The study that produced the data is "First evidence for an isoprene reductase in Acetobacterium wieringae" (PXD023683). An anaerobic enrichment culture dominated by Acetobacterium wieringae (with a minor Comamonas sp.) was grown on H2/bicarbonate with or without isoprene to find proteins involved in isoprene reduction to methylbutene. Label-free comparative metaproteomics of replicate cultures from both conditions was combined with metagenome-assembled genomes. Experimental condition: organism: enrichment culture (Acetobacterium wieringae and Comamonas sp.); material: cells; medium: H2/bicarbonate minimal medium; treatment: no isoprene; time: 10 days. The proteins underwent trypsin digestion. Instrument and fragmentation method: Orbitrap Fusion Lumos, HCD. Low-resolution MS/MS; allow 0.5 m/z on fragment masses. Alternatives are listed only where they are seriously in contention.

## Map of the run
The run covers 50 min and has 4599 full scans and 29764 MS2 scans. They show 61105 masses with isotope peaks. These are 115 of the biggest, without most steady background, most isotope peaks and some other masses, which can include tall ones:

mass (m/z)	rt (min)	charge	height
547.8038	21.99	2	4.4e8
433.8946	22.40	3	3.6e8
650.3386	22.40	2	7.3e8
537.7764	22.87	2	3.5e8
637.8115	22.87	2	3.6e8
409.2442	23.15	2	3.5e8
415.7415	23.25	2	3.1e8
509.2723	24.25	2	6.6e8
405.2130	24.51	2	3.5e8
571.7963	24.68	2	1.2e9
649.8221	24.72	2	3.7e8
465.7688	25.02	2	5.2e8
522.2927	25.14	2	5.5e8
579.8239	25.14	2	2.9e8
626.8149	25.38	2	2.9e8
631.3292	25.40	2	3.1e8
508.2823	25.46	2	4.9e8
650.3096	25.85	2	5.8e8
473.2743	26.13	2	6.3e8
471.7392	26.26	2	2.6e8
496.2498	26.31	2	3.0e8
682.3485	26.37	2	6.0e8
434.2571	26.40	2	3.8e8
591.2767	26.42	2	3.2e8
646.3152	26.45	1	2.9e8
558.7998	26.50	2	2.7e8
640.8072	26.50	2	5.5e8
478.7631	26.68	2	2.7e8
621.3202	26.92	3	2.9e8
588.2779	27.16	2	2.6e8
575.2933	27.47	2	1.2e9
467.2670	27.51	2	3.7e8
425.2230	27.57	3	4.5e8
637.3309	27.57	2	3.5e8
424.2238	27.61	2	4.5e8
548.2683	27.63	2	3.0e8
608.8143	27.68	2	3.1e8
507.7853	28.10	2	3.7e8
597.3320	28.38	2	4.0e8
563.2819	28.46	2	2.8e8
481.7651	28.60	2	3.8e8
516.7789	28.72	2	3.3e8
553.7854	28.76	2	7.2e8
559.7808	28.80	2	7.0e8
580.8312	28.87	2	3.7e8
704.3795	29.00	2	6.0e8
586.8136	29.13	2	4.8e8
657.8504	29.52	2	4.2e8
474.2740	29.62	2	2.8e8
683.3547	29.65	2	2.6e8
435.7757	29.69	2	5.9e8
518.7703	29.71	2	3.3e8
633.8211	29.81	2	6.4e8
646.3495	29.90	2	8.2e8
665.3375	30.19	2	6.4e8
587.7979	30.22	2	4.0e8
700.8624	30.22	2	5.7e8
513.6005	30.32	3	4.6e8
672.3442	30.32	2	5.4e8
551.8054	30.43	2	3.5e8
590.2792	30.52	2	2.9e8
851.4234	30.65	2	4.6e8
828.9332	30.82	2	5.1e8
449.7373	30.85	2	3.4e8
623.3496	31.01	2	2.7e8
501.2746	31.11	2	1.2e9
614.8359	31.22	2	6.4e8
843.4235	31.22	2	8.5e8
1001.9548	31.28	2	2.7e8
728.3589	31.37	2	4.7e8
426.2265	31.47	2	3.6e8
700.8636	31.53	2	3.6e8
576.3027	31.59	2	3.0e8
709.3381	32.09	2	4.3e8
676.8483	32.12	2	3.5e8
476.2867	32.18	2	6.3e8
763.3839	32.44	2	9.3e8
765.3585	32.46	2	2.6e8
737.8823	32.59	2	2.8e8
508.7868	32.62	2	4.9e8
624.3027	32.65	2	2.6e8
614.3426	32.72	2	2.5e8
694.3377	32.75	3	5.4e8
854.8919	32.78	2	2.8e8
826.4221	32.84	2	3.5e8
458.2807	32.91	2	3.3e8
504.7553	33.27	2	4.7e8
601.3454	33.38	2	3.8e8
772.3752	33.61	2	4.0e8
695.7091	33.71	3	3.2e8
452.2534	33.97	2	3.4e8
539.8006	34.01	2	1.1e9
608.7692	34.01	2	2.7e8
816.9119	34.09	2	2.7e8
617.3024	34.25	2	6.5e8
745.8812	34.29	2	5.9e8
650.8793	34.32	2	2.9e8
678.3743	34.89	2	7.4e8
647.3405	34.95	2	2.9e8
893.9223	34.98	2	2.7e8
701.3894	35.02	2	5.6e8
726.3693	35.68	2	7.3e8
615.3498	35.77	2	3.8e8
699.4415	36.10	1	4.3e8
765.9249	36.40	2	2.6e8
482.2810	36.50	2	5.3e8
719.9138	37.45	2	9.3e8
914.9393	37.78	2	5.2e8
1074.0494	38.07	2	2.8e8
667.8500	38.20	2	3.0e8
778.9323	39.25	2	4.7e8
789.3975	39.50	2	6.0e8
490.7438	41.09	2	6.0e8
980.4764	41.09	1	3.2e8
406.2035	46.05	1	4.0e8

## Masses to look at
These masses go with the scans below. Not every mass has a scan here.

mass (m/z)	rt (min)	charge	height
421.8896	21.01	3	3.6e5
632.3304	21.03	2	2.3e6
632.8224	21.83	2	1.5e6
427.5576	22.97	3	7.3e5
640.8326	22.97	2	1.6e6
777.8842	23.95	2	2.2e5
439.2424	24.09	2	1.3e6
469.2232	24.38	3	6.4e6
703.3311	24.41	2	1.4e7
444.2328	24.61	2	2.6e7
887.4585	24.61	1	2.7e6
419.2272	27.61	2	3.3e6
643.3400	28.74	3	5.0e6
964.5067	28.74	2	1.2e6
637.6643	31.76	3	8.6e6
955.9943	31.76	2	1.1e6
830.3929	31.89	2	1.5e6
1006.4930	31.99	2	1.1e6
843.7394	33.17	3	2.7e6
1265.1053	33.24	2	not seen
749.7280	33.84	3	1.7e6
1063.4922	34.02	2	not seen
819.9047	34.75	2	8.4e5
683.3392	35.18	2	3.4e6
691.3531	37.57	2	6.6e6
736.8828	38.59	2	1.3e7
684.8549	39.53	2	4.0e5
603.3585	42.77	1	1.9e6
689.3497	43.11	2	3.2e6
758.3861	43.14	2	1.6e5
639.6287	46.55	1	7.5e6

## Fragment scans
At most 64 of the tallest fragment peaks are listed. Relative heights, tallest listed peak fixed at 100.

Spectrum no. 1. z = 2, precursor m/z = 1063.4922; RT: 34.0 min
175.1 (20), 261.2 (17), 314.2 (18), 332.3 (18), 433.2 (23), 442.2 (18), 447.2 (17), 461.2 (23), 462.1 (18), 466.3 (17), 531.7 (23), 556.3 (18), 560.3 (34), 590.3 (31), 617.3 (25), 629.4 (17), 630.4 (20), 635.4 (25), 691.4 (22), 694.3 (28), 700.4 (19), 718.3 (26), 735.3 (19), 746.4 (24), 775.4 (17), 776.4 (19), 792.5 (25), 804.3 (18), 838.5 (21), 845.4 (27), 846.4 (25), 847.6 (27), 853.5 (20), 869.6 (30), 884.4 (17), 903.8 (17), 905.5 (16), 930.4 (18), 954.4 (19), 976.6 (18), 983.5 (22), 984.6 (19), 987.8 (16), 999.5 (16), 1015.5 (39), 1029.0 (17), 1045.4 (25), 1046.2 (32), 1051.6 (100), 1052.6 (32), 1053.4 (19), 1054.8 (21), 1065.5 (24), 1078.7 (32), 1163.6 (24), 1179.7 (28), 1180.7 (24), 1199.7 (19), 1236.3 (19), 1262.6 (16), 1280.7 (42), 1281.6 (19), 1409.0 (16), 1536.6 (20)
Best candidate: PSFEEQQTQPEMFETGIK 0.99
Assignments: b3-H2O 314.2, b3 332.3, a4 433.2, b4 461.2, b5 590.3, y6 694.3, b6-H2O 700.4, b6 718.3, b7 846.4, b8-NH3 930.4, y8 954.4, y9 1051.6, y9 iso1 1052.6, y10 1179.7, y10 iso1 1180.7, y11-H2O 1262.6, y11 1280.7, y11 iso1 1281.6

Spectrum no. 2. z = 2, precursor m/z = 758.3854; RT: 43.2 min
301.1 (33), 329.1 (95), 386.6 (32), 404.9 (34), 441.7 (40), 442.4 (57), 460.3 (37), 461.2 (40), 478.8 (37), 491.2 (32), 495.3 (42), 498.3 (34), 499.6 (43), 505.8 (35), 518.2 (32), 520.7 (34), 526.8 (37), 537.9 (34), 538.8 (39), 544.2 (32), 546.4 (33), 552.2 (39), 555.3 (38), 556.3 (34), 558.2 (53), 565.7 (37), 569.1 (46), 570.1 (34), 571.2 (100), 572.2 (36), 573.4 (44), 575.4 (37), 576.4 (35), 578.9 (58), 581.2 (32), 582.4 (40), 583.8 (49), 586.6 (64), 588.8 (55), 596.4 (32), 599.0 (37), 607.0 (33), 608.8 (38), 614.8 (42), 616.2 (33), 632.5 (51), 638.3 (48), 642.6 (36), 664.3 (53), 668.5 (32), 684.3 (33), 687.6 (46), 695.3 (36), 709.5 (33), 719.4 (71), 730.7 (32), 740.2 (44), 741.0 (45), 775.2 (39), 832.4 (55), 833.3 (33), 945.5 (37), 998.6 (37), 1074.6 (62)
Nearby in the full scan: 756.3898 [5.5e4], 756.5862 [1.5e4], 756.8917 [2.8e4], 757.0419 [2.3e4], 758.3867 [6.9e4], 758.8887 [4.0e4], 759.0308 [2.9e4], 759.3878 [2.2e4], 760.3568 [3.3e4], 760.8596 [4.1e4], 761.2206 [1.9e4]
Best candidate: [Carbamyl]-DGLIEILSGDQANK 0.85
Assignments: a3 301.1, b3 329.1, b4 or y4-H2O 442.4, y4 460.3, y10^2+ 537.9, y5 575.4, y6 632.5, b6 684.3, y7 719.4, y8 832.4, y8 iso1 833.3, y9 945.5, y10 1074.6

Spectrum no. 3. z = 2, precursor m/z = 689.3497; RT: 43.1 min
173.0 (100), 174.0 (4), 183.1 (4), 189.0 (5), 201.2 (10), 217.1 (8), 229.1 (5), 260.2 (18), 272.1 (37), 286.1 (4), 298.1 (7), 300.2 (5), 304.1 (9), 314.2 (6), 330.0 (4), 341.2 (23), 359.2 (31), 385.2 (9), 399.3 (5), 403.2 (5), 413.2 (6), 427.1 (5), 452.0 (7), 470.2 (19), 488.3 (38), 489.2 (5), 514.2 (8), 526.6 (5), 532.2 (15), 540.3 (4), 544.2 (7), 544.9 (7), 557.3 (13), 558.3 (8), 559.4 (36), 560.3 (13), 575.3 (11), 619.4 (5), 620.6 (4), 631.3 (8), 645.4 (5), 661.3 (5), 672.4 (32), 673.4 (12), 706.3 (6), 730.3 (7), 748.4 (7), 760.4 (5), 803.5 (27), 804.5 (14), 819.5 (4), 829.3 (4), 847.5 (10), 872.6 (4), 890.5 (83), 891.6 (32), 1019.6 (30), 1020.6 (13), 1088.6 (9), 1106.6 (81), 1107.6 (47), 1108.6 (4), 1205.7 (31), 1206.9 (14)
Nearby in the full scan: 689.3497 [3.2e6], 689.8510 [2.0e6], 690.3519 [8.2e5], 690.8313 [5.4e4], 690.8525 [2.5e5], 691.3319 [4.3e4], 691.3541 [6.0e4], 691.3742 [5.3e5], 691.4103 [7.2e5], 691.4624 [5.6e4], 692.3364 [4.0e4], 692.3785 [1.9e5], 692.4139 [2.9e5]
Best candidate: [Carbamyl]-EVSESMLAEVLK 0.90
Assignments: b1 173.0, y2 260.2, b2 272.1, b3-H2O 341.2, b3 or y3 359.2, b4-H2O 470.2, y4 488.3, y4 iso1 489.2, b5-H2O 557.3, y5 559.4, y5 iso1 560.3, b5 575.3, y6 672.4, y6 iso1 673.4, b6 706.3, y7 803.5, y7 iso1 804.5, b7 819.5, y8-H2O 872.6, y8 890.5, y8 iso1 891.6, y9 1019.6, y9 iso1 1020.6, y10-H2O 1088.6, y10 1106.6, y10 iso1 1107.6, y11 1205.7, y11 iso1 1206.9

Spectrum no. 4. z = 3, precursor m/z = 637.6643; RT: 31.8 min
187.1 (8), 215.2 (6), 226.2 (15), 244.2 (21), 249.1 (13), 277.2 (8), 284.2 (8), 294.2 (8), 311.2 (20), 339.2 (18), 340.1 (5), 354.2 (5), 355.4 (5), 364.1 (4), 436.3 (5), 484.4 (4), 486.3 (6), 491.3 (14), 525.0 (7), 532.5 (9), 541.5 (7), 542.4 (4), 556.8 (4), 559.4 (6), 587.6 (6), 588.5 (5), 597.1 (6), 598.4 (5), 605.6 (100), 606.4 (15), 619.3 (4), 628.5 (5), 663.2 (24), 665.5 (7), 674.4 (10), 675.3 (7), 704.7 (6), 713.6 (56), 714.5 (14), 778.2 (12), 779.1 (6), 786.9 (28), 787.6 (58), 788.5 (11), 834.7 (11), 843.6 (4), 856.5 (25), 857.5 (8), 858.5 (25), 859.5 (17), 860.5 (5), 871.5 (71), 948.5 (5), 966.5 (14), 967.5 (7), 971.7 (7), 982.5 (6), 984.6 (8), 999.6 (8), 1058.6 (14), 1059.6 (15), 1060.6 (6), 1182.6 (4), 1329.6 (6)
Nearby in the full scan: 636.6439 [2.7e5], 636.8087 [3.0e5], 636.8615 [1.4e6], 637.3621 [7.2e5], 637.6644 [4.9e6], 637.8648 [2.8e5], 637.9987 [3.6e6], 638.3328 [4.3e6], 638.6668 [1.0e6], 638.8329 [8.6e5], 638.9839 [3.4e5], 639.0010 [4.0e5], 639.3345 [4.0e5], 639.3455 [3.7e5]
Best candidate: [Gln->pyro-Glu]-QNIFTDPQKPMRVEPK 0.99
Assignments: b2 226.2, y2 244.2, a3 311.2, b3 339.2, b4 486.3, y10^2+ 605.6, y5 628.5, y11^2+ 663.2, a6 674.4, y12^2+ 713.6, y13-H2O^2+ 778.2, y13^2+ 786.9, b14^2+ or y14-H2O^2+ 834.7, y14^2+ 843.6, y7 856.5, y7 iso1 857.5, y8-H2O 966.5, y8-H2O iso1 967.5, y8 984.6

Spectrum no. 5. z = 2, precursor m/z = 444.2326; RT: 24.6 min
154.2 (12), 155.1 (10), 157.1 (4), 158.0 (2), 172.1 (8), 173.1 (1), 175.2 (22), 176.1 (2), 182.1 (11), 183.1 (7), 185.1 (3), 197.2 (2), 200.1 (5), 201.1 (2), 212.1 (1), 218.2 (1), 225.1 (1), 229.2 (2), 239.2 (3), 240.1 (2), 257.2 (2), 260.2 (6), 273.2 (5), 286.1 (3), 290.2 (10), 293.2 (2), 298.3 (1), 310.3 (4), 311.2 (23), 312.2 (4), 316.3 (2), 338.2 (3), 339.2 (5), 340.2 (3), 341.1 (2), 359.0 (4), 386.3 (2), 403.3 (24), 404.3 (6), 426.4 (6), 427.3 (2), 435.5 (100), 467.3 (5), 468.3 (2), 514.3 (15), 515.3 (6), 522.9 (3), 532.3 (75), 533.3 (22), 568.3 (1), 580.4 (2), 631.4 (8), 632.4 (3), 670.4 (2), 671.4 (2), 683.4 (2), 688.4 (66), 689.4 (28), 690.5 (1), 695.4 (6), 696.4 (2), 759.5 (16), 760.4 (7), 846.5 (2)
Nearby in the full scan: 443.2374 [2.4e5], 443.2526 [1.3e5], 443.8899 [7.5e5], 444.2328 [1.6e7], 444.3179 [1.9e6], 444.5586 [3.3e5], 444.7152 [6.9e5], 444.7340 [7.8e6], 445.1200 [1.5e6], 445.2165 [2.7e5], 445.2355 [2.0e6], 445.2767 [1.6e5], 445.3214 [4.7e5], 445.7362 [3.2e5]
Best candidate: QAGVEIDR 0.99
Assignments: y1-H2O 157.1, a2 172.1, y1 175.2, b2-H2O 182.1, b2 200.1, b3-H2O 239.2, y2-NH3 273.2, y2 290.2, y5^2+ 316.3, b4-H2O 338.2, b4-NH3 339.2, y3 403.3, y3 iso1 404.3, prec-H2O^2+ 435.5, b5-H2O 467.3, y4-H2O 514.3, y4 532.3, y4 iso1 533.3, y5 631.4, y5 iso1 632.4, y6 688.4, y6 iso1 689.4, b7-H2O 695.4, y7 759.5, y7 iso1 760.4

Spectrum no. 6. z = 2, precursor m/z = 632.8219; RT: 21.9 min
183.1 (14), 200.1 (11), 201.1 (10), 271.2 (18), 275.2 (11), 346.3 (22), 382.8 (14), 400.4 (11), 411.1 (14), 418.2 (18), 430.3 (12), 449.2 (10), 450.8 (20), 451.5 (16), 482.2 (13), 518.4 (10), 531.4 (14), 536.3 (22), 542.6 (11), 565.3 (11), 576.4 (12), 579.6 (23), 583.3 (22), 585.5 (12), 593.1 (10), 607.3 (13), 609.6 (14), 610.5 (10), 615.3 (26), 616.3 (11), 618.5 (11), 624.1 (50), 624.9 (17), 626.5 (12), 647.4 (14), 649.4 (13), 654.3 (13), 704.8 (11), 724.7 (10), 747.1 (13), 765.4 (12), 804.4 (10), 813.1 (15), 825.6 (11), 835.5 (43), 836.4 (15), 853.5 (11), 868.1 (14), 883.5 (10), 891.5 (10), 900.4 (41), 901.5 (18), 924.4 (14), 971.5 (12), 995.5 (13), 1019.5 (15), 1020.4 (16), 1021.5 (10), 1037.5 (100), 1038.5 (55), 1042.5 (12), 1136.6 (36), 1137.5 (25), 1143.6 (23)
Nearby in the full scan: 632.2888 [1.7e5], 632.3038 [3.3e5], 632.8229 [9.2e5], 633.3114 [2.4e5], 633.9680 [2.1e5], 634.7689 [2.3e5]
Best candidate: KVSN[Deamidated]GELSGTSGK 0.98
Assignments: a2 200.1, b4 430.3, y5 449.2, y6 536.3, prec-H2O^2+ 624.1, y7 649.4, y9 835.5, y9 iso1 836.4, y11-H2O 1019.5, y11-NH3 1020.4, y11-NH3 iso1 1021.5, y11 1037.5, y11 iso1 1038.5, y12 1136.6, y12 iso1 1137.5

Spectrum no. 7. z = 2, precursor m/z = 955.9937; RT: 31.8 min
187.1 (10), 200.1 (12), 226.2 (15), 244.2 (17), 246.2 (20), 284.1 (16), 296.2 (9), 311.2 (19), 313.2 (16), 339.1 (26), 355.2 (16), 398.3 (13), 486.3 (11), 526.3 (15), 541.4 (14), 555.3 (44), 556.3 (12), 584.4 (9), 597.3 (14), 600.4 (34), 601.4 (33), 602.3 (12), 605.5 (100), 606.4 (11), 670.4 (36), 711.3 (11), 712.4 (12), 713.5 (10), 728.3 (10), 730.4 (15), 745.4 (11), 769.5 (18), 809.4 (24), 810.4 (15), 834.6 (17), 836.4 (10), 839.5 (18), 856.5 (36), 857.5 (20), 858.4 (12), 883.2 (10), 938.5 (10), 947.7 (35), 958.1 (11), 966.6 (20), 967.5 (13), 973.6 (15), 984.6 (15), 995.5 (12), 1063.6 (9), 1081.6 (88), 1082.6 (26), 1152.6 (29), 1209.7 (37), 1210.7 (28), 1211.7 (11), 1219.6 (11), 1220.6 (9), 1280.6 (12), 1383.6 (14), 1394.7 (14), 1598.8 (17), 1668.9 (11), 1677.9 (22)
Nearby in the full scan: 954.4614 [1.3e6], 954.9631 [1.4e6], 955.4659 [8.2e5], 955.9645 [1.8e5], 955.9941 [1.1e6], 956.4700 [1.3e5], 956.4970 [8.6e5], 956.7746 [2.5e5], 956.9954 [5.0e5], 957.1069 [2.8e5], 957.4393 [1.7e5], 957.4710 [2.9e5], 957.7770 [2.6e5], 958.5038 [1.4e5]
The same neutral mass as scan 4, at another charge and at about the same time. The peaks in common include scan 4's b3, b4, y2, y7, y8 and y10^2+.
Best candidate: [Gln->pyro-Glu]-QNIFTDPQKPMRVEPK 0.99
Assignments: b2 or y2-H2O 226.2, y2 244.2, a3 311.2, b3 339.1, y3-H2O 355.2, b4 486.3, y10^2+ 605.5, b14^2+ or y14-H2O^2+ 834.6, y7-NH3 839.5, y7 856.5, y7 iso1 857.5, y8-H2O 966.6, y8 984.6, b10 1152.6, y10 1209.7, y10 iso1 1210.7, y14-NH3 1668.9

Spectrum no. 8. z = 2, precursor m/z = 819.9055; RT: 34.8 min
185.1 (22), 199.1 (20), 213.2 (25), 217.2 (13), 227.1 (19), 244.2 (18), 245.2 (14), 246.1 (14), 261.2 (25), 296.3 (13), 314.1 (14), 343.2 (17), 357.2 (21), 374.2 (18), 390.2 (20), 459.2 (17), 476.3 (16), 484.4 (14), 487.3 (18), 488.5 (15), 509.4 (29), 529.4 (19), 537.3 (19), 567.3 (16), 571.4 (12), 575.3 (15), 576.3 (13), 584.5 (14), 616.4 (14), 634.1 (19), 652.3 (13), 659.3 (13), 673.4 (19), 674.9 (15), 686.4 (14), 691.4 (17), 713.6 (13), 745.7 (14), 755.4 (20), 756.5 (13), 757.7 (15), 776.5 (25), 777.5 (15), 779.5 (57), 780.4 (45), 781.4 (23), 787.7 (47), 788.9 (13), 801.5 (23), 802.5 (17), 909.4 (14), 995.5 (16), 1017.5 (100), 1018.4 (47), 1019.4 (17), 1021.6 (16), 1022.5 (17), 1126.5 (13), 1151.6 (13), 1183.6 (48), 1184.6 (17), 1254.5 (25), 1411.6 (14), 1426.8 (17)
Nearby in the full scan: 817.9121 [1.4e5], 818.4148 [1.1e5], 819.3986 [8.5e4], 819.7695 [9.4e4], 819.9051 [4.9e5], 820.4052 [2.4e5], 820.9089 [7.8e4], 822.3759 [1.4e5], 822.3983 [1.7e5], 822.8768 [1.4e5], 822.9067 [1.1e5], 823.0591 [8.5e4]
Best candidate: LVTAAGMTEIDFENK 0.99
Assignments: a2 185.1, b2 213.2, y2 261.2, b3-H2O 296.3, b3 314.1, a4 357.2, y3 390.2, y4 537.3, a7 616.4, y5 652.3, y8 995.5, y9 1126.5, y10 1183.6, y10 iso1 1184.6, y11 1254.5, y13 1426.8

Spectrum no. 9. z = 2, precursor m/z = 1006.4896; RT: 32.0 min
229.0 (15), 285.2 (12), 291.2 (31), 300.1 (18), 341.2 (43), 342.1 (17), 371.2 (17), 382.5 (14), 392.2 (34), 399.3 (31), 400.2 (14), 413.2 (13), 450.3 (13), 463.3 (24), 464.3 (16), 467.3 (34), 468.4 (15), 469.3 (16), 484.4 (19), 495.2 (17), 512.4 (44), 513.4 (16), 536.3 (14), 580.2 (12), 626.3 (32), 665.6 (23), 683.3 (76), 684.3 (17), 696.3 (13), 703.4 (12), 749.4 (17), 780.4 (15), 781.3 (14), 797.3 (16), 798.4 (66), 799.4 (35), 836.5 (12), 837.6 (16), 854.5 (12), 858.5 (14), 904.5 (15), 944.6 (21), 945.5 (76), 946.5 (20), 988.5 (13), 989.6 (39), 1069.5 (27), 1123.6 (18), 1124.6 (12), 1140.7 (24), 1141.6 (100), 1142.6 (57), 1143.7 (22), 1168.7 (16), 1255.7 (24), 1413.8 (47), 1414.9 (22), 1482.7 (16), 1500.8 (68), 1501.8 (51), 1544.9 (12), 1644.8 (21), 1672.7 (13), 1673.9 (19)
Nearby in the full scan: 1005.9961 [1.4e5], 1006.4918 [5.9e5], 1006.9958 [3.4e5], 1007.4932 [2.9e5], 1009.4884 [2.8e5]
Best candidate: VANNLSGTNPVFN[Deamidated]GYATSGK 0.95
Assignments: b3 285.2, y3 291.2, a4 371.2, y4 392.2, b4 399.3, y5 463.3, a5 484.4, b5-NH3 495.2, b5 512.4, b5 iso1 513.4, y6 626.3, y7 683.3, y7 iso1 684.3, y8-H2O 780.4, y8 798.4, y8 iso1 799.4, b9-NH3 854.5, y9 945.5, y9 iso1 946.5, y11-H2O 1123.6, y11 1141.6, y11 iso1 1142.6, y12 1255.7, y14 1413.8, y14 iso1 1414.9, y15-H2O 1482.7, y15 1500.8, y15 iso1 1501.8

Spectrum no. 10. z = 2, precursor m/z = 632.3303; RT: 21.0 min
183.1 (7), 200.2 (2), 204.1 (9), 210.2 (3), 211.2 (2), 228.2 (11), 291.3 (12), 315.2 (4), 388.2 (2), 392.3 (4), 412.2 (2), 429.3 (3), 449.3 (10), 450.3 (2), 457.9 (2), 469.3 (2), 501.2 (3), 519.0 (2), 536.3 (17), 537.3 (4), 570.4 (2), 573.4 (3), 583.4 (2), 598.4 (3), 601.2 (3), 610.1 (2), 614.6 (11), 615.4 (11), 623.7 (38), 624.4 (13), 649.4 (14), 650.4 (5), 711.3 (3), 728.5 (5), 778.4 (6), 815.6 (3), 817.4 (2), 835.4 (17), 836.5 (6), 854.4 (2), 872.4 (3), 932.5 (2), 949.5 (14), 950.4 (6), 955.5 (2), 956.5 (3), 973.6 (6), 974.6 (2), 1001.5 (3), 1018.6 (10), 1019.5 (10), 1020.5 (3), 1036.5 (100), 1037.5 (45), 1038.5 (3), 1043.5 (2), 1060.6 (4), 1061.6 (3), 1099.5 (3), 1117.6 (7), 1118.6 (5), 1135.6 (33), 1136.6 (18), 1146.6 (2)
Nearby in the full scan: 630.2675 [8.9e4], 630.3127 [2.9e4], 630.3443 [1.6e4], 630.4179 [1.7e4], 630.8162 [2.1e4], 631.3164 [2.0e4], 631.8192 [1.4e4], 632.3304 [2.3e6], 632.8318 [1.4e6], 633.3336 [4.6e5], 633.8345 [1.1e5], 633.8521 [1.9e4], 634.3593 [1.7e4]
Against scan 6, this peptide measures about 0.98 Da lighter. The peaks in common include that scan's y5, y6, y7 and y9.
Best candidate: KVSNGELSGTSGK 0.99
Assignments: a2 200.2, y2 204.1, b2-H2O 210.2, b2 228.2, y3 291.3, b3 315.2, y4 392.3, b4-NH3 412.2, b4 429.3, y5 449.3, y5 iso1 450.3, b5-NH3 469.3, y6 536.3, y6 iso1 537.3, b6-NH3 598.4, b6 615.4, prec-H2O^2+ 623.7, y7 649.4, y7 iso1 650.4, b7-NH3 711.3, b7 728.5, y8 778.4, b8 815.6, y9-H2O 817.4, y9 835.4, y9 iso1 836.5, b9-H2O 854.4, b9 872.4, y10-NH3 932.5, y10 949.5, y10 iso1 950.4, b10-H2O 955.5, b10-NH3 956.5, b10 973.6, b10 iso1 974.6, y11-H2O 1018.6, y11-NH3 1019.5, y11-NH3 iso1 1020.5, y11 1036.5, y11 iso1 1037.5, b11-NH3 1043.5, b11 1060.6, b11 iso1 1061.6, b12-H2O 1099.5, y12 1135.6, y12 iso1 1136.6

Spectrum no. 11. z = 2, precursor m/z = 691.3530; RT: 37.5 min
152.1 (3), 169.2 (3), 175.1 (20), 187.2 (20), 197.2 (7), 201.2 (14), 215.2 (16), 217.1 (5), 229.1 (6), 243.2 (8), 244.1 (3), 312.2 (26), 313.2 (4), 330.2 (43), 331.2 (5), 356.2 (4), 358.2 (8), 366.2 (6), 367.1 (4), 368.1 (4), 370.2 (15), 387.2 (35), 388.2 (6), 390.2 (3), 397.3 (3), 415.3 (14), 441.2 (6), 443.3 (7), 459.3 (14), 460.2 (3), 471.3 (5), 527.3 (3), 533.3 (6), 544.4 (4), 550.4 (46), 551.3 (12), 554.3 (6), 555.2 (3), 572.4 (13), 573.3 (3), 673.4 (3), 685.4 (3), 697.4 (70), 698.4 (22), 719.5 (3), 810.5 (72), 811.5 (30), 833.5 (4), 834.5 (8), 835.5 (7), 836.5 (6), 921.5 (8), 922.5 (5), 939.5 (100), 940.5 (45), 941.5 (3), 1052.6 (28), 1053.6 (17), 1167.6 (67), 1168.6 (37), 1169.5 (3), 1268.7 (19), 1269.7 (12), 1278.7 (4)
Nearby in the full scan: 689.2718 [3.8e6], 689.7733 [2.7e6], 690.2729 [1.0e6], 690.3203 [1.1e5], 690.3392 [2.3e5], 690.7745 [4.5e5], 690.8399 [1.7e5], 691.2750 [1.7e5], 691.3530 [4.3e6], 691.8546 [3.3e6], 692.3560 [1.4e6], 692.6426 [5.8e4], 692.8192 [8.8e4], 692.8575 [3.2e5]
Best candidate: LTDIELFYPDR 0.99
Assignments: y1 175.1, a2 187.2, b2-H2O 197.2, b2 215.2, b3-H2O 312.2, b3 330.2, y3-NH3 370.2, y3 387.2, y3 iso1 388.2, a4 415.3, b4 443.3, y4-NH3 533.3, a5 544.4, y4 550.4, y4 iso1 551.3, b5-H2O 554.3, b5-H2O iso1 555.2, b5 572.4, b5 iso1 573.3, b6 685.4, y5 697.4, y5 iso1 698.4, y6 810.5, y6 iso1 811.5, y7-H2O 921.5, y7 939.5, y7 iso1 940.5, y8 1052.6, y8 iso1 1053.6, y9 1167.6, y9 iso1 1168.6, y10 1268.7, y10 iso1 1269.7

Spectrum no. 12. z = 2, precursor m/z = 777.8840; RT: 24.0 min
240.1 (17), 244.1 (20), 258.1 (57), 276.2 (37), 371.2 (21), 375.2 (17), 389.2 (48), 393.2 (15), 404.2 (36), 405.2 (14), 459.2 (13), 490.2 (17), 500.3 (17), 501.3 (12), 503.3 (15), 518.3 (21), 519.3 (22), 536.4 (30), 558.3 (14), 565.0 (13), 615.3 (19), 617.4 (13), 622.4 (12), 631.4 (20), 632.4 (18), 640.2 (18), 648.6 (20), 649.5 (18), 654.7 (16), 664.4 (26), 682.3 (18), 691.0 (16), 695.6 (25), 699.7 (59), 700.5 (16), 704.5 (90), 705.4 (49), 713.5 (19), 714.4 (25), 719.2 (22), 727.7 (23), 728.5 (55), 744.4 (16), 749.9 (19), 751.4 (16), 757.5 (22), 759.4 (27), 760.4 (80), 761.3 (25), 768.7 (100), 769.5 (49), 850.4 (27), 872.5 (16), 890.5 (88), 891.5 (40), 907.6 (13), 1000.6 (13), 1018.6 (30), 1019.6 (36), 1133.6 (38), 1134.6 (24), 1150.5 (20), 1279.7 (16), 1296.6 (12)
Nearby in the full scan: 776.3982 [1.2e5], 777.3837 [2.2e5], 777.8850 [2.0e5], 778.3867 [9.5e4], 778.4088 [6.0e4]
Best candidate: VGTYDKWGQDKEK at M+1 0.99
Assignments: b3-H2O 240.1, b3 258.1, y2 276.2, a4 393.2, y3 404.2, y3 iso1 405.2, b5-H2O 518.3, y4 519.3, b5 536.4, b6 664.4, y11^2+ 699.7, y6 704.5, y6 iso1 705.4, prec-H2O^2+ 768.7, b7 850.4, y7-H2O 872.5, y7 890.5, y7 iso1 891.5, y8-H2O 1000.6, y8 1018.6, y9 1133.6, y9 iso1 1134.6, b10 1150.5, y10 1296.6

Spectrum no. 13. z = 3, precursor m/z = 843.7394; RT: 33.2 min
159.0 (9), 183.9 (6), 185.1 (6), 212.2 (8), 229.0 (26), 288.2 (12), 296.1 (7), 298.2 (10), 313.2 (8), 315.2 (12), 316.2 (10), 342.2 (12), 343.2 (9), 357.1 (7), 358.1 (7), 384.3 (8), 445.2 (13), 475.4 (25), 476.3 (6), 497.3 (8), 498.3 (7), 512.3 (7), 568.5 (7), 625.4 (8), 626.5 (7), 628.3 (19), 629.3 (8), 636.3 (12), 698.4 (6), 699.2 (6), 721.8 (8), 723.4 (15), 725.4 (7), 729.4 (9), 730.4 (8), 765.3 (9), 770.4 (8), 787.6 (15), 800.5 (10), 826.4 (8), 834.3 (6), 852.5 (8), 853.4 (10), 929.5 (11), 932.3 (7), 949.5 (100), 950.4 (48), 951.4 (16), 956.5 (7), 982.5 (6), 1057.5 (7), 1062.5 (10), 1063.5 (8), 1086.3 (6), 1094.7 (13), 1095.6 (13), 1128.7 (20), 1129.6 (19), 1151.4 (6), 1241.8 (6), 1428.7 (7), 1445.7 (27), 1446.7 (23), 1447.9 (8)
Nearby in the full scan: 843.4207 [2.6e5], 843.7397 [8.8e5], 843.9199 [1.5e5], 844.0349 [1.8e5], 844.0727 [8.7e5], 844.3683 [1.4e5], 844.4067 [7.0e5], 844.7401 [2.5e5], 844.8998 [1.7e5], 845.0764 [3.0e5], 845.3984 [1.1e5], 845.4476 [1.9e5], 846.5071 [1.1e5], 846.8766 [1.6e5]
Best candidate: NNIEEGIWKPNTAIPSESEMNR 0.99
Assignments: immonium W 159.0, b2 229.0, b3 342.2, y8^2+ 475.4, y5 636.3, y13^2+ 723.4, b13-H2O^2+ 725.4, y6 765.3, b7 770.4, y14^2+ 787.6, y7-H2O 834.3, y7 852.5, y8-NH3 932.3, y8 949.5, y8 iso1 950.4, y9 1062.5, y9 iso1 1063.5, y19^2+ 1094.7, y13-NH3 1428.7, y13 1445.7, y13 iso1 1446.7

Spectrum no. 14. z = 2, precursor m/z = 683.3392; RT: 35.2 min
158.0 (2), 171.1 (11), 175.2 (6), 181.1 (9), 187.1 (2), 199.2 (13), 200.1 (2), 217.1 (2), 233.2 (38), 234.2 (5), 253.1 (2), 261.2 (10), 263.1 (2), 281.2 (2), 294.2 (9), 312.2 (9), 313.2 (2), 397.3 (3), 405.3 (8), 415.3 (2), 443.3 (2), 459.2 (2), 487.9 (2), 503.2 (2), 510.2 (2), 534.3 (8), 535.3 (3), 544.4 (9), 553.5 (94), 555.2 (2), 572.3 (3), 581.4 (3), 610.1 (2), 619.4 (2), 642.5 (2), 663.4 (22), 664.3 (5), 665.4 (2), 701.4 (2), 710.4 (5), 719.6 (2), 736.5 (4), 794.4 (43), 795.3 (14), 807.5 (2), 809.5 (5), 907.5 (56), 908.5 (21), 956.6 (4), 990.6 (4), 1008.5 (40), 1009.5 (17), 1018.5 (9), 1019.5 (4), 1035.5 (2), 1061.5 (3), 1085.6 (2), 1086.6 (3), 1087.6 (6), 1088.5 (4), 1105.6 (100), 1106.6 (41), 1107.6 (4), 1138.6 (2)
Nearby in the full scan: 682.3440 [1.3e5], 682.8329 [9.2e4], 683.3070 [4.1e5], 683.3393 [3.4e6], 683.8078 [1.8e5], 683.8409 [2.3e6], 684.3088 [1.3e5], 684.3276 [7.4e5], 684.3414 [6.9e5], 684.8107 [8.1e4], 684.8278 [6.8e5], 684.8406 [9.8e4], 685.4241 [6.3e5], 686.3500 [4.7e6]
Best candidate: FIPTLMEETER 0.99
Assignments: y1 175.2, a2 233.2, b2 261.2, y3 405.3, y4 534.3, y4 iso1 535.3, a5 or y9-H2O^2+ 544.4, y9^2+ 553.5, b5 572.3, y10^2+ 610.1, y5 663.4, y5 iso1 664.3, y6 794.4, y6 iso1 795.3, y7 907.5, y7 iso1 908.5, y8-H2O 990.6, y8 1008.5, y8 iso1 1009.5, y9-H2O 1087.6, y9 1105.6, y9 iso1 1106.6

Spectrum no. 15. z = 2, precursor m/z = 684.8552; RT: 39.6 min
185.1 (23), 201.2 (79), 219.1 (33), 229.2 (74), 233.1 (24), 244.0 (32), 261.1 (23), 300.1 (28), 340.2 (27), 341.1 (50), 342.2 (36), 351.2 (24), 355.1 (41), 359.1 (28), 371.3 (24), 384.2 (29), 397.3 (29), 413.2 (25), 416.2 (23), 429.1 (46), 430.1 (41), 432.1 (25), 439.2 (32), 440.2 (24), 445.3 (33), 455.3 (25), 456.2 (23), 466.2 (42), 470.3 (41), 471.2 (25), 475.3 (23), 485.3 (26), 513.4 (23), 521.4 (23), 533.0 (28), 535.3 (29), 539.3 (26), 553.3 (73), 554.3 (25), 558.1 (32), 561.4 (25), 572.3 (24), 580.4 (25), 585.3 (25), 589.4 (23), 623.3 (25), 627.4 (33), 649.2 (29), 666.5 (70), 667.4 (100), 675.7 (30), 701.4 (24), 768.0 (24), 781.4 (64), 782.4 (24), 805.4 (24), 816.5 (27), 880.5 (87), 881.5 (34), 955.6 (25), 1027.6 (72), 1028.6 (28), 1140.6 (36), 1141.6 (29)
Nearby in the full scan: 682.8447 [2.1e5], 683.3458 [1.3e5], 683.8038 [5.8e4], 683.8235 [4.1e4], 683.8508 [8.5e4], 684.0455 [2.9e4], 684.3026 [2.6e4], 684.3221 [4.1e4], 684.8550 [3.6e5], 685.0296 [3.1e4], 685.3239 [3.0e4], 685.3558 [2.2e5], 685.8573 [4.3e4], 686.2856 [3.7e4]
Best candidate: EVLFVDLSN[Deamidated]GFK 0.98
Assignments: a2 201.2, b2 229.2, y3 351.2, y4 466.2, y5-H2O 535.3, y5 553.3, y5 iso1 554.3, y6 666.5, y7 781.4, y7 iso1 782.4, b7 816.5, y8 880.5, y8 iso1 881.5, y9 1027.6, y9 iso1 1028.6, y10 1140.6, y10 iso1 1141.6

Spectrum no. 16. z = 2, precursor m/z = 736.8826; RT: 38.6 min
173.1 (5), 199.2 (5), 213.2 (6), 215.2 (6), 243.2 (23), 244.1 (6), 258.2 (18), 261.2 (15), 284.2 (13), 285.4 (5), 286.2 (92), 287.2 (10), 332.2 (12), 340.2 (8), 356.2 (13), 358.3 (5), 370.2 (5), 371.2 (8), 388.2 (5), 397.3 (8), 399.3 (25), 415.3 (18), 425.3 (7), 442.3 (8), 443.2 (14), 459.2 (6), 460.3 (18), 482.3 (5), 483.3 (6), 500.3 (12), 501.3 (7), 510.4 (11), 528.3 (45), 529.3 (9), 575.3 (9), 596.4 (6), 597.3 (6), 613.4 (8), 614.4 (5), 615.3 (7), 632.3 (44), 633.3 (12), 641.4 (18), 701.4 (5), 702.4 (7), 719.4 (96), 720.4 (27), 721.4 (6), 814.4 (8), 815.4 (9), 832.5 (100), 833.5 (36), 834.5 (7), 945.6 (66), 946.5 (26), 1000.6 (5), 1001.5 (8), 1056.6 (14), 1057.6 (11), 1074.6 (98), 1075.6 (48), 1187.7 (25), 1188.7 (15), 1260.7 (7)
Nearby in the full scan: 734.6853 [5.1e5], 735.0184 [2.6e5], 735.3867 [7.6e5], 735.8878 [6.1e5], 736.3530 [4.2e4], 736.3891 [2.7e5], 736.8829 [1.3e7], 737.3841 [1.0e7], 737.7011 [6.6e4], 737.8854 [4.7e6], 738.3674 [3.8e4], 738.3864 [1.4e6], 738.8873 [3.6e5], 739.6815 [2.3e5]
Compared with scan 2, the neutral mass is about 43.01 Da lighter. Recurring here: scan 2's y4, y5, y6, y7, y8, y9 and y10. Shifted by that mass: that scan's b3 to 286.2, b6 to 641.4.
Best candidate: DGLIEILSGDQANK 0.99
Assignments: b2 173.1, y2-H2O 243.2, a3 258.2, y2 261.2, b3 286.2, y3 332.2, a4 371.2, b4 399.3, y4-H2O 442.3, y4-NH3 443.2, y4 460.3, a5 500.3, b5-H2O 510.4, b5 528.3, b5 iso1 529.3, y5 575.3, a6 613.4, y6-NH3 615.3, y6 632.3, y6 iso1 633.3, b6 641.4, y7-H2O 701.4, y7-NH3 702.4, y7 719.4, y7 iso1 720.4, y8-H2O 814.4, y8-NH3 815.4, y8 832.5, y8 iso1 833.5, y9 945.6, y9 iso1 946.5, y10-H2O 1056.6, y10 1074.6, y10 iso1 1075.6, y11 1187.7, y11 iso1 1188.7

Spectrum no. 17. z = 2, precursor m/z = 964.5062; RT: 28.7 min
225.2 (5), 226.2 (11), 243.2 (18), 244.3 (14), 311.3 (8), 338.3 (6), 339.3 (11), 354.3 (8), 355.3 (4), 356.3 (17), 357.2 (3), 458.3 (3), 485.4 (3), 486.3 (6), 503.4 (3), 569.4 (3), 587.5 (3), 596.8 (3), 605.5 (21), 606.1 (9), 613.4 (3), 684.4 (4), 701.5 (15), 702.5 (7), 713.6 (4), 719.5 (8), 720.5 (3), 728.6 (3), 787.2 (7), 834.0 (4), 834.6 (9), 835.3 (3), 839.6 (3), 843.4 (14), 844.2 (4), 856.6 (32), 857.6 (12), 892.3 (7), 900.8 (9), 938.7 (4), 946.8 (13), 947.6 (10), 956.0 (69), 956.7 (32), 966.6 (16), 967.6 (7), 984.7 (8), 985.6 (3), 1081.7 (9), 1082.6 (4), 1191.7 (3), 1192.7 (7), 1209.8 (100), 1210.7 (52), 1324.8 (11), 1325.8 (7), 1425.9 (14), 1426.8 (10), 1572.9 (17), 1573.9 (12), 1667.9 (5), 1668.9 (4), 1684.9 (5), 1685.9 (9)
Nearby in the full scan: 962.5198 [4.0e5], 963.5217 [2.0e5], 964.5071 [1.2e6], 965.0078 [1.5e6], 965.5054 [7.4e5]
Against scan 7, this peptide measures about 17.03 Da heavier. The peaks in common include that scan's y2, y7, y8, y10 and y10^2+. Moved by the same mass: scan 7's b3 to 356.3, b4 to 503.4.
Best candidate: QNIFTDPQKPMRVEPK 0.99
Assignments: b2-H2O 225.2, b2-NH3 or y2-H2O 226.2, b2 243.2, y2 244.3, b3-H2O 338.3, b3-NH3 339.3, b3 356.3, b3 iso1 357.2, b4-H2O 485.4, b4-NH3 486.3, b4 503.4, b5-NH3 587.5, y10^2+ 605.5, b6-H2O 701.5, y12^2+ 713.6, b6 719.5, b6 iso1 720.5, y13^2+ 787.2, y7-NH3 839.6, y14^2+ or b14^2+ 843.4, y7 856.6, y7 iso1 857.6, y15^2+ 900.8, y8-H2O 966.6, y8 984.7, y8 iso1 985.6, y10-H2O 1191.7, y10-NH3 1192.7, y10 1209.8, y10 iso1 1210.7, y11 1324.8, y11 iso1 1325.8, y12 1425.9, y12 iso1 1426.8, y13 1572.9, y13 iso1 1573.9, b14 1684.9, y14 1685.9

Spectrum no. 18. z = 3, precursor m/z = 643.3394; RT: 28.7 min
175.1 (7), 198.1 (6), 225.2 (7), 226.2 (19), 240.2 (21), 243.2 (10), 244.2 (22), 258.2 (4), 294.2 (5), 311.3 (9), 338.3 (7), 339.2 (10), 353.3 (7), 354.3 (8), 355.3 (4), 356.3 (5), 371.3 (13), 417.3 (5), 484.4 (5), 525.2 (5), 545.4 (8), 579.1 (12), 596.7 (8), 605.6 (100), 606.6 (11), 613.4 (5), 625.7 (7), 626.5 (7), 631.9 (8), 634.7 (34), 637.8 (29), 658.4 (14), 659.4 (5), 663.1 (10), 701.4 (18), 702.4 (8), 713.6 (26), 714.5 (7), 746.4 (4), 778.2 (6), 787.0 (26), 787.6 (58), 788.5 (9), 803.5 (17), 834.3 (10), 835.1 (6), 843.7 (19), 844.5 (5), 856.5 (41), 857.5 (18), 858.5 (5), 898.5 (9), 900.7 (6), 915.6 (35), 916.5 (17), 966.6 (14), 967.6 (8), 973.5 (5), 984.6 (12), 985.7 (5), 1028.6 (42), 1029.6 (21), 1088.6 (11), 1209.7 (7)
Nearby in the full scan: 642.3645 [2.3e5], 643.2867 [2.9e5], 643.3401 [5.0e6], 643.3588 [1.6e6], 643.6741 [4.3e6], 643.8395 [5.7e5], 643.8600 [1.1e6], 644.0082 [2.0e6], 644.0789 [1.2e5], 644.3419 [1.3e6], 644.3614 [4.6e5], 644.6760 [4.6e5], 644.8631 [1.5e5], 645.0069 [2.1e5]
The same neutral mass as scan 17, at another charge and at about the same time. The peaks in common include that scan's y2, y7, y8, y10, y10^2+, y12^2+, y13^2+ and y15^2+.
Best candidate: QNIFTDPQKPMRVEPK 0.99
Assignments: b2-H2O 225.2, y2-H2O or b2-NH3 226.2, b2 243.2, y2 244.2, b3-H2O 338.3, b3-NH3 339.2, b3 356.3, y13^3+ 525.2, y10^2+ 605.6, prec-H2O^3+ 637.8, y11^2+ 663.1, b6-H2O 701.4, y12^2+ 713.6, y13^2+ 787.0, y14^2+ 843.7, y7 856.5, y7 iso1 857.5, y15^2+ 900.7, y8-H2O 966.6, y8-H2O iso1 967.6, y8 984.6, y8 iso1 985.7, y10 1209.7

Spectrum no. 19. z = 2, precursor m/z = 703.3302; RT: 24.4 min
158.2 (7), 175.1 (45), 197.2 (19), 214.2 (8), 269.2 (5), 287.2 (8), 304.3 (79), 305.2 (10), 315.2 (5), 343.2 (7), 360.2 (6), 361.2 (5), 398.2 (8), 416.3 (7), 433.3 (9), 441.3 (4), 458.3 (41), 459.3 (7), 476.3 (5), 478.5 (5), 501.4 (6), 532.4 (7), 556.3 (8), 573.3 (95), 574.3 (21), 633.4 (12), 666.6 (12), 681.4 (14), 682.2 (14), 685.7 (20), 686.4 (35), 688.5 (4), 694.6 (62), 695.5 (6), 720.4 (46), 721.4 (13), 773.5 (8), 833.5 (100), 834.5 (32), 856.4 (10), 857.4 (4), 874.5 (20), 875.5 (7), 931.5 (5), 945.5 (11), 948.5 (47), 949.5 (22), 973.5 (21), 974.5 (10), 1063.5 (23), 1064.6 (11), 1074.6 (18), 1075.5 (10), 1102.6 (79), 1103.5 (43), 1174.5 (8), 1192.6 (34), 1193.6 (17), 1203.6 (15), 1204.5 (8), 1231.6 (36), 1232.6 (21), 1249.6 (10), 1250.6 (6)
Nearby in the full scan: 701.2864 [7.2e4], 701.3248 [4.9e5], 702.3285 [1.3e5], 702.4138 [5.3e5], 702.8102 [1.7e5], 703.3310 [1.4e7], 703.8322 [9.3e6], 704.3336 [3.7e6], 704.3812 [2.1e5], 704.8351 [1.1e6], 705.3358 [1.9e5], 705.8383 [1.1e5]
Best candidate: GREDDISTVEER 0.99
Assignments: y1-NH3 158.2, y1 175.1, b2-NH3 197.2, b2 214.2, y2-NH3 287.2, y2 304.3, a3 315.2, b3 343.2, y3-NH3 416.3, y3 433.3, b4-NH3 441.3, b4 458.3, b4 iso1 459.3, y4 532.4, b5-NH3 556.3, b5 573.3, b5 iso1 574.3, y5 633.4, b6 686.4, prec-H2O^2+ 694.6, y6 720.4, y6 iso1 721.4, b7 773.5, y7 833.5, y7 iso1 834.5, b8-H2O 856.4, b8 874.5, b8 iso1 875.5, y8-NH3 931.5, a9 945.5, y8 948.5, y8 iso1 949.5, b9 973.5, b9 iso1 974.5, y9 1063.5, y9 iso1 1064.6, a10 1074.6, b10 1102.6, b10 iso1 1103.5, y10-H2O 1174.5, y10 1192.6, y10 iso1 1193.6, a11 1203.6, b11 1231.6, b11 iso1 1232.6

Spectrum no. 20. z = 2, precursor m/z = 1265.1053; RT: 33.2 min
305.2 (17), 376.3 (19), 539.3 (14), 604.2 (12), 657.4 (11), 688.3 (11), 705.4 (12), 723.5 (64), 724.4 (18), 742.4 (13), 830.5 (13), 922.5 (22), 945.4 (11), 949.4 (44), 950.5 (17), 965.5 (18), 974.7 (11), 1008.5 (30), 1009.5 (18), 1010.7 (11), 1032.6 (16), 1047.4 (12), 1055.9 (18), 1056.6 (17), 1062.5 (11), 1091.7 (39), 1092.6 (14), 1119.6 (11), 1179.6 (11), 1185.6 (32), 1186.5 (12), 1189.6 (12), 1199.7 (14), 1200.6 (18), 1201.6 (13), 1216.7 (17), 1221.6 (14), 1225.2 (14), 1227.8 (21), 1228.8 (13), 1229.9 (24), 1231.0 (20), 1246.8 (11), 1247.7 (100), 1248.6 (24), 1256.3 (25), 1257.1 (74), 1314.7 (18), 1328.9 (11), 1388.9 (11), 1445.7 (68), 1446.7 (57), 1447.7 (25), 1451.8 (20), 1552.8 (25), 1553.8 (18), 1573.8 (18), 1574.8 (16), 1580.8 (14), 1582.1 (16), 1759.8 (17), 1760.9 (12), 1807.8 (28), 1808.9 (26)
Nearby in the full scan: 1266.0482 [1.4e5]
Same neutral mass as scan 13, in a different charge state and at about the same time. Shared peaks include scan 13's y8, y9, y13 and y13^2+.
Best candidate: NNIEEGIWKPNTAIPSESEMNR 0.90
Assignments: b6 657.4, y13^2+ 723.5, a7 742.4, y8 949.4, y8 iso1 950.5, y17^2+ 965.5, a9 1056.6, y9 1062.5, prec-H2O^2+ 1256.3, y13 1445.7, y13 iso1 1446.7, y14 1573.8, y14 iso1 1574.8, b14 1580.8, y15 1759.8, y15 iso1 1760.9

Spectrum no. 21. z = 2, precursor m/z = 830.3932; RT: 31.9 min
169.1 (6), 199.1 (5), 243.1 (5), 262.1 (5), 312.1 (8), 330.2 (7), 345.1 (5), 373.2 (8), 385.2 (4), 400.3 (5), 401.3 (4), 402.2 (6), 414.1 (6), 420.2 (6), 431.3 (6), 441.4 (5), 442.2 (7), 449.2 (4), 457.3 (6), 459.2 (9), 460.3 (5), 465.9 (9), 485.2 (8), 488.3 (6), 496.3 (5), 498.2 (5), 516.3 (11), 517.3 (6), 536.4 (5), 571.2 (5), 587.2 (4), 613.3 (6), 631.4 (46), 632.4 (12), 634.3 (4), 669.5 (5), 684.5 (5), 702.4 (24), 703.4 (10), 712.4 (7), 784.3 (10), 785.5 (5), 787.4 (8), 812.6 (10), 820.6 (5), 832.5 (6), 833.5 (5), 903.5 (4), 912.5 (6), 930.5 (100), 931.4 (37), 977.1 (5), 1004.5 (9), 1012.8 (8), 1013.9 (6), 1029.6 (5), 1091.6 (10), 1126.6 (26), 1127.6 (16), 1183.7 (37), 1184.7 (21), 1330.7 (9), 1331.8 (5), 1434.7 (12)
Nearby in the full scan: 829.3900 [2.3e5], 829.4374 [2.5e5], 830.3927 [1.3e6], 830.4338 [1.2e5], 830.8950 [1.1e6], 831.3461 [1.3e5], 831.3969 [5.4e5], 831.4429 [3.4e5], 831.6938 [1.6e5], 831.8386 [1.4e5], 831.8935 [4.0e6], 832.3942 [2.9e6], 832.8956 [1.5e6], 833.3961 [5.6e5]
Best candidate: GGAGSFGPVPMAPNSADK 0.99
Assignments: b3-NH3 169.1, b4 243.1, y2 262.1, b5 330.2, y4-H2O 402.2, y4 420.2, a6 449.2, b6-H2O 459.2, y9^2+ 465.9, b7-H2O or y5-H2O 516.3, y6 or b8 631.4, y7-H2O 684.5, y7 702.4, y7 iso1 703.4, b9-H2O 712.4, y9-H2O 912.5, y9 930.5, y9 iso1 931.4, y11 or b13 1126.6, y12 1183.7, y12 iso1 1184.7, y13 1330.7, y13 iso1 1331.8

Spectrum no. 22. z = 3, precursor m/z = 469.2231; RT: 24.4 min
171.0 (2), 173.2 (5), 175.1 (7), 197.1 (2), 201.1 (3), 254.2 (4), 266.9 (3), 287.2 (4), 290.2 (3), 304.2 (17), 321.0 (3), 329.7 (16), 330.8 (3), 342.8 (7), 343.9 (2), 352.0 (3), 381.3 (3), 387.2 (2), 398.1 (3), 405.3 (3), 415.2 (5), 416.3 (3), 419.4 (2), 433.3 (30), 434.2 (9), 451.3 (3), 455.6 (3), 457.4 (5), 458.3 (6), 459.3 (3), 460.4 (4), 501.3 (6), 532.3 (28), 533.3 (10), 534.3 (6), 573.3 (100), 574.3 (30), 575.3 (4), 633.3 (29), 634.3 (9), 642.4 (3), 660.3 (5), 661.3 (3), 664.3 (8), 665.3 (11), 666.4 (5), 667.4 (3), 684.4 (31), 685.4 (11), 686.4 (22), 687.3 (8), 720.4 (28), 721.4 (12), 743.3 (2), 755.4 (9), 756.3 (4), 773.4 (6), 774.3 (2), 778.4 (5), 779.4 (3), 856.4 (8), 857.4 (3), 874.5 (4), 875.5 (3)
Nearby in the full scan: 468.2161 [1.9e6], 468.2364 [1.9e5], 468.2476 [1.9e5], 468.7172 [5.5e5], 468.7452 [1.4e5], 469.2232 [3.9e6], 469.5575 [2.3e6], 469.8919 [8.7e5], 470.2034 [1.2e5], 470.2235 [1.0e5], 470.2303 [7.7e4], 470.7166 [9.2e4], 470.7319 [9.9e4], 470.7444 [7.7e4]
Same neutral mass as scan 19, in a different charge state and at about the same time. Shared peaks include scan 19's b7, b8, y1, y2, y3, y4, y5 and y6.
Best candidate: GREDDISTVEER 0.99
Assignments: y1 175.1, y2 304.2, b7^2+ 387.2, y3 433.3, y3 iso1 434.2, b4 458.3, y4 532.3, y4 iso1 533.3, b5 573.3, b5 iso1 574.3, y5 633.3, y5 iso1 634.3, b6 686.4, b6 iso1 687.3, y6 720.4, y6 iso1 721.4, b7-H2O 755.4, b7-H2O iso1 756.3, b7 773.4, b7 iso1 774.3, b8-H2O 856.4, b8 874.5

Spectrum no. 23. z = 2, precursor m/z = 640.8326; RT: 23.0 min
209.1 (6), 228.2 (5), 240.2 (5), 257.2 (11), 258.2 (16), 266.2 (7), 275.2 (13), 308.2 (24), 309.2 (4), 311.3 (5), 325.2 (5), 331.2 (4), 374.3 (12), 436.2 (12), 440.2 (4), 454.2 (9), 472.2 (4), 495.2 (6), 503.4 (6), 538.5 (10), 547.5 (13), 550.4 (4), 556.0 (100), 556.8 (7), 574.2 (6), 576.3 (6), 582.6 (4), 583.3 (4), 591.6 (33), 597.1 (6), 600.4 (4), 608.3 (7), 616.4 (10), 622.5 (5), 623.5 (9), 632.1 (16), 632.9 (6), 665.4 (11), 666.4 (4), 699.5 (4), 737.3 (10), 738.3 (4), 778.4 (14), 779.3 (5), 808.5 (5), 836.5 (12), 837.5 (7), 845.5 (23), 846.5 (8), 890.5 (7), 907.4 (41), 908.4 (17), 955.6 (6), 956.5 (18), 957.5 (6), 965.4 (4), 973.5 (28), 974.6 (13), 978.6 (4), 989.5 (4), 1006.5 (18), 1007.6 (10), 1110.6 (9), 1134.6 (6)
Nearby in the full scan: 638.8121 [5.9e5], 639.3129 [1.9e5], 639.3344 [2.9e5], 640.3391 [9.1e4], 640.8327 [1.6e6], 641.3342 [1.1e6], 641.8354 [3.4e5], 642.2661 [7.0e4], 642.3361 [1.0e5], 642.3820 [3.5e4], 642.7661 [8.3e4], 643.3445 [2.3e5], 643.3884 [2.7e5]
Best candidate: VAHQNDLEVQK 0.99
Assignments: y2-H2O 257.2, y2-NH3 258.2, y2 275.2, b3 308.2, y3 374.3, b4 436.2, y4 503.4, b5 550.4, y9^2+ 556.0, y10^2+ 591.6, y5 616.4, prec-H2O^2+ 632.1, b6 665.4, b6 iso1 666.4, b7 778.4, b7 iso1 779.3, y7 845.5, y7 iso1 846.5, b8-NH3 890.5, b8 907.4, b8 iso1 908.4, y8-NH3 956.5, y8-NH3 iso1 957.5, y8 973.5, y8 iso1 974.6, a9 978.6, b9-NH3 989.5, b9 1006.5, b9 iso1 1007.6, y9 1110.6, b10 1134.6

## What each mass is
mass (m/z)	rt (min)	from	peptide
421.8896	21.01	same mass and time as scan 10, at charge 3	KVSNGELSGTSGK
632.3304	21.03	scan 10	KVSNGELSGTSGK
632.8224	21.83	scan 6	KVSN[Deamidated]GELSGTSGK
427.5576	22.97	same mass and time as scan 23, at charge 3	VAHQNDLEVQK
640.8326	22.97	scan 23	VAHQNDLEVQK
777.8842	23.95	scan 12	VGTYDKWGQDKEK at M+1
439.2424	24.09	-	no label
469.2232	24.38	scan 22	GREDDISTVEER
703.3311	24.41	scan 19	GREDDISTVEER
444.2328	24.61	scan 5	QAGVEIDR
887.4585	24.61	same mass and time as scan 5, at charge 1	QAGVEIDR
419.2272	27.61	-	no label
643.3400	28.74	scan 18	QNIFTDPQKPMRVEPK
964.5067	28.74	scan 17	QNIFTDPQKPMRVEPK
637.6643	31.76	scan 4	[Gln->pyro-Glu]-QNIFTDPQKPMRVEPK
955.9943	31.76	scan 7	[Gln->pyro-Glu]-QNIFTDPQKPMRVEPK
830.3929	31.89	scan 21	GGAGSFGPVPMAPNSADK
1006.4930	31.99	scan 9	VANNLSGTNPVFN[Deamidated]GYATSGK
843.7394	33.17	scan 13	NNIEEGIWKPNTAIPSESEMNR
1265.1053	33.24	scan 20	NNIEEGIWKPNTAIPSESEMNR
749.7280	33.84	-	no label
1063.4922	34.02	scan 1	PSFEEQQTQPEMFETGIK
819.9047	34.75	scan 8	LVTAAGMTEIDFENK
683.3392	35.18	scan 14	FIPTLMEETER
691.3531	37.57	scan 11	LTDIELFYPDR
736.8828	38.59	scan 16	DGLIEILSGDQANK
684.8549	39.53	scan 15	EVLFVDLSN[Deamidated]GFK
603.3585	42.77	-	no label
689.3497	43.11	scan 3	[Carbamyl]-EVSESMLAEVLK
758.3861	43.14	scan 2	[Carbamyl]-DGLIEILSGDQANK
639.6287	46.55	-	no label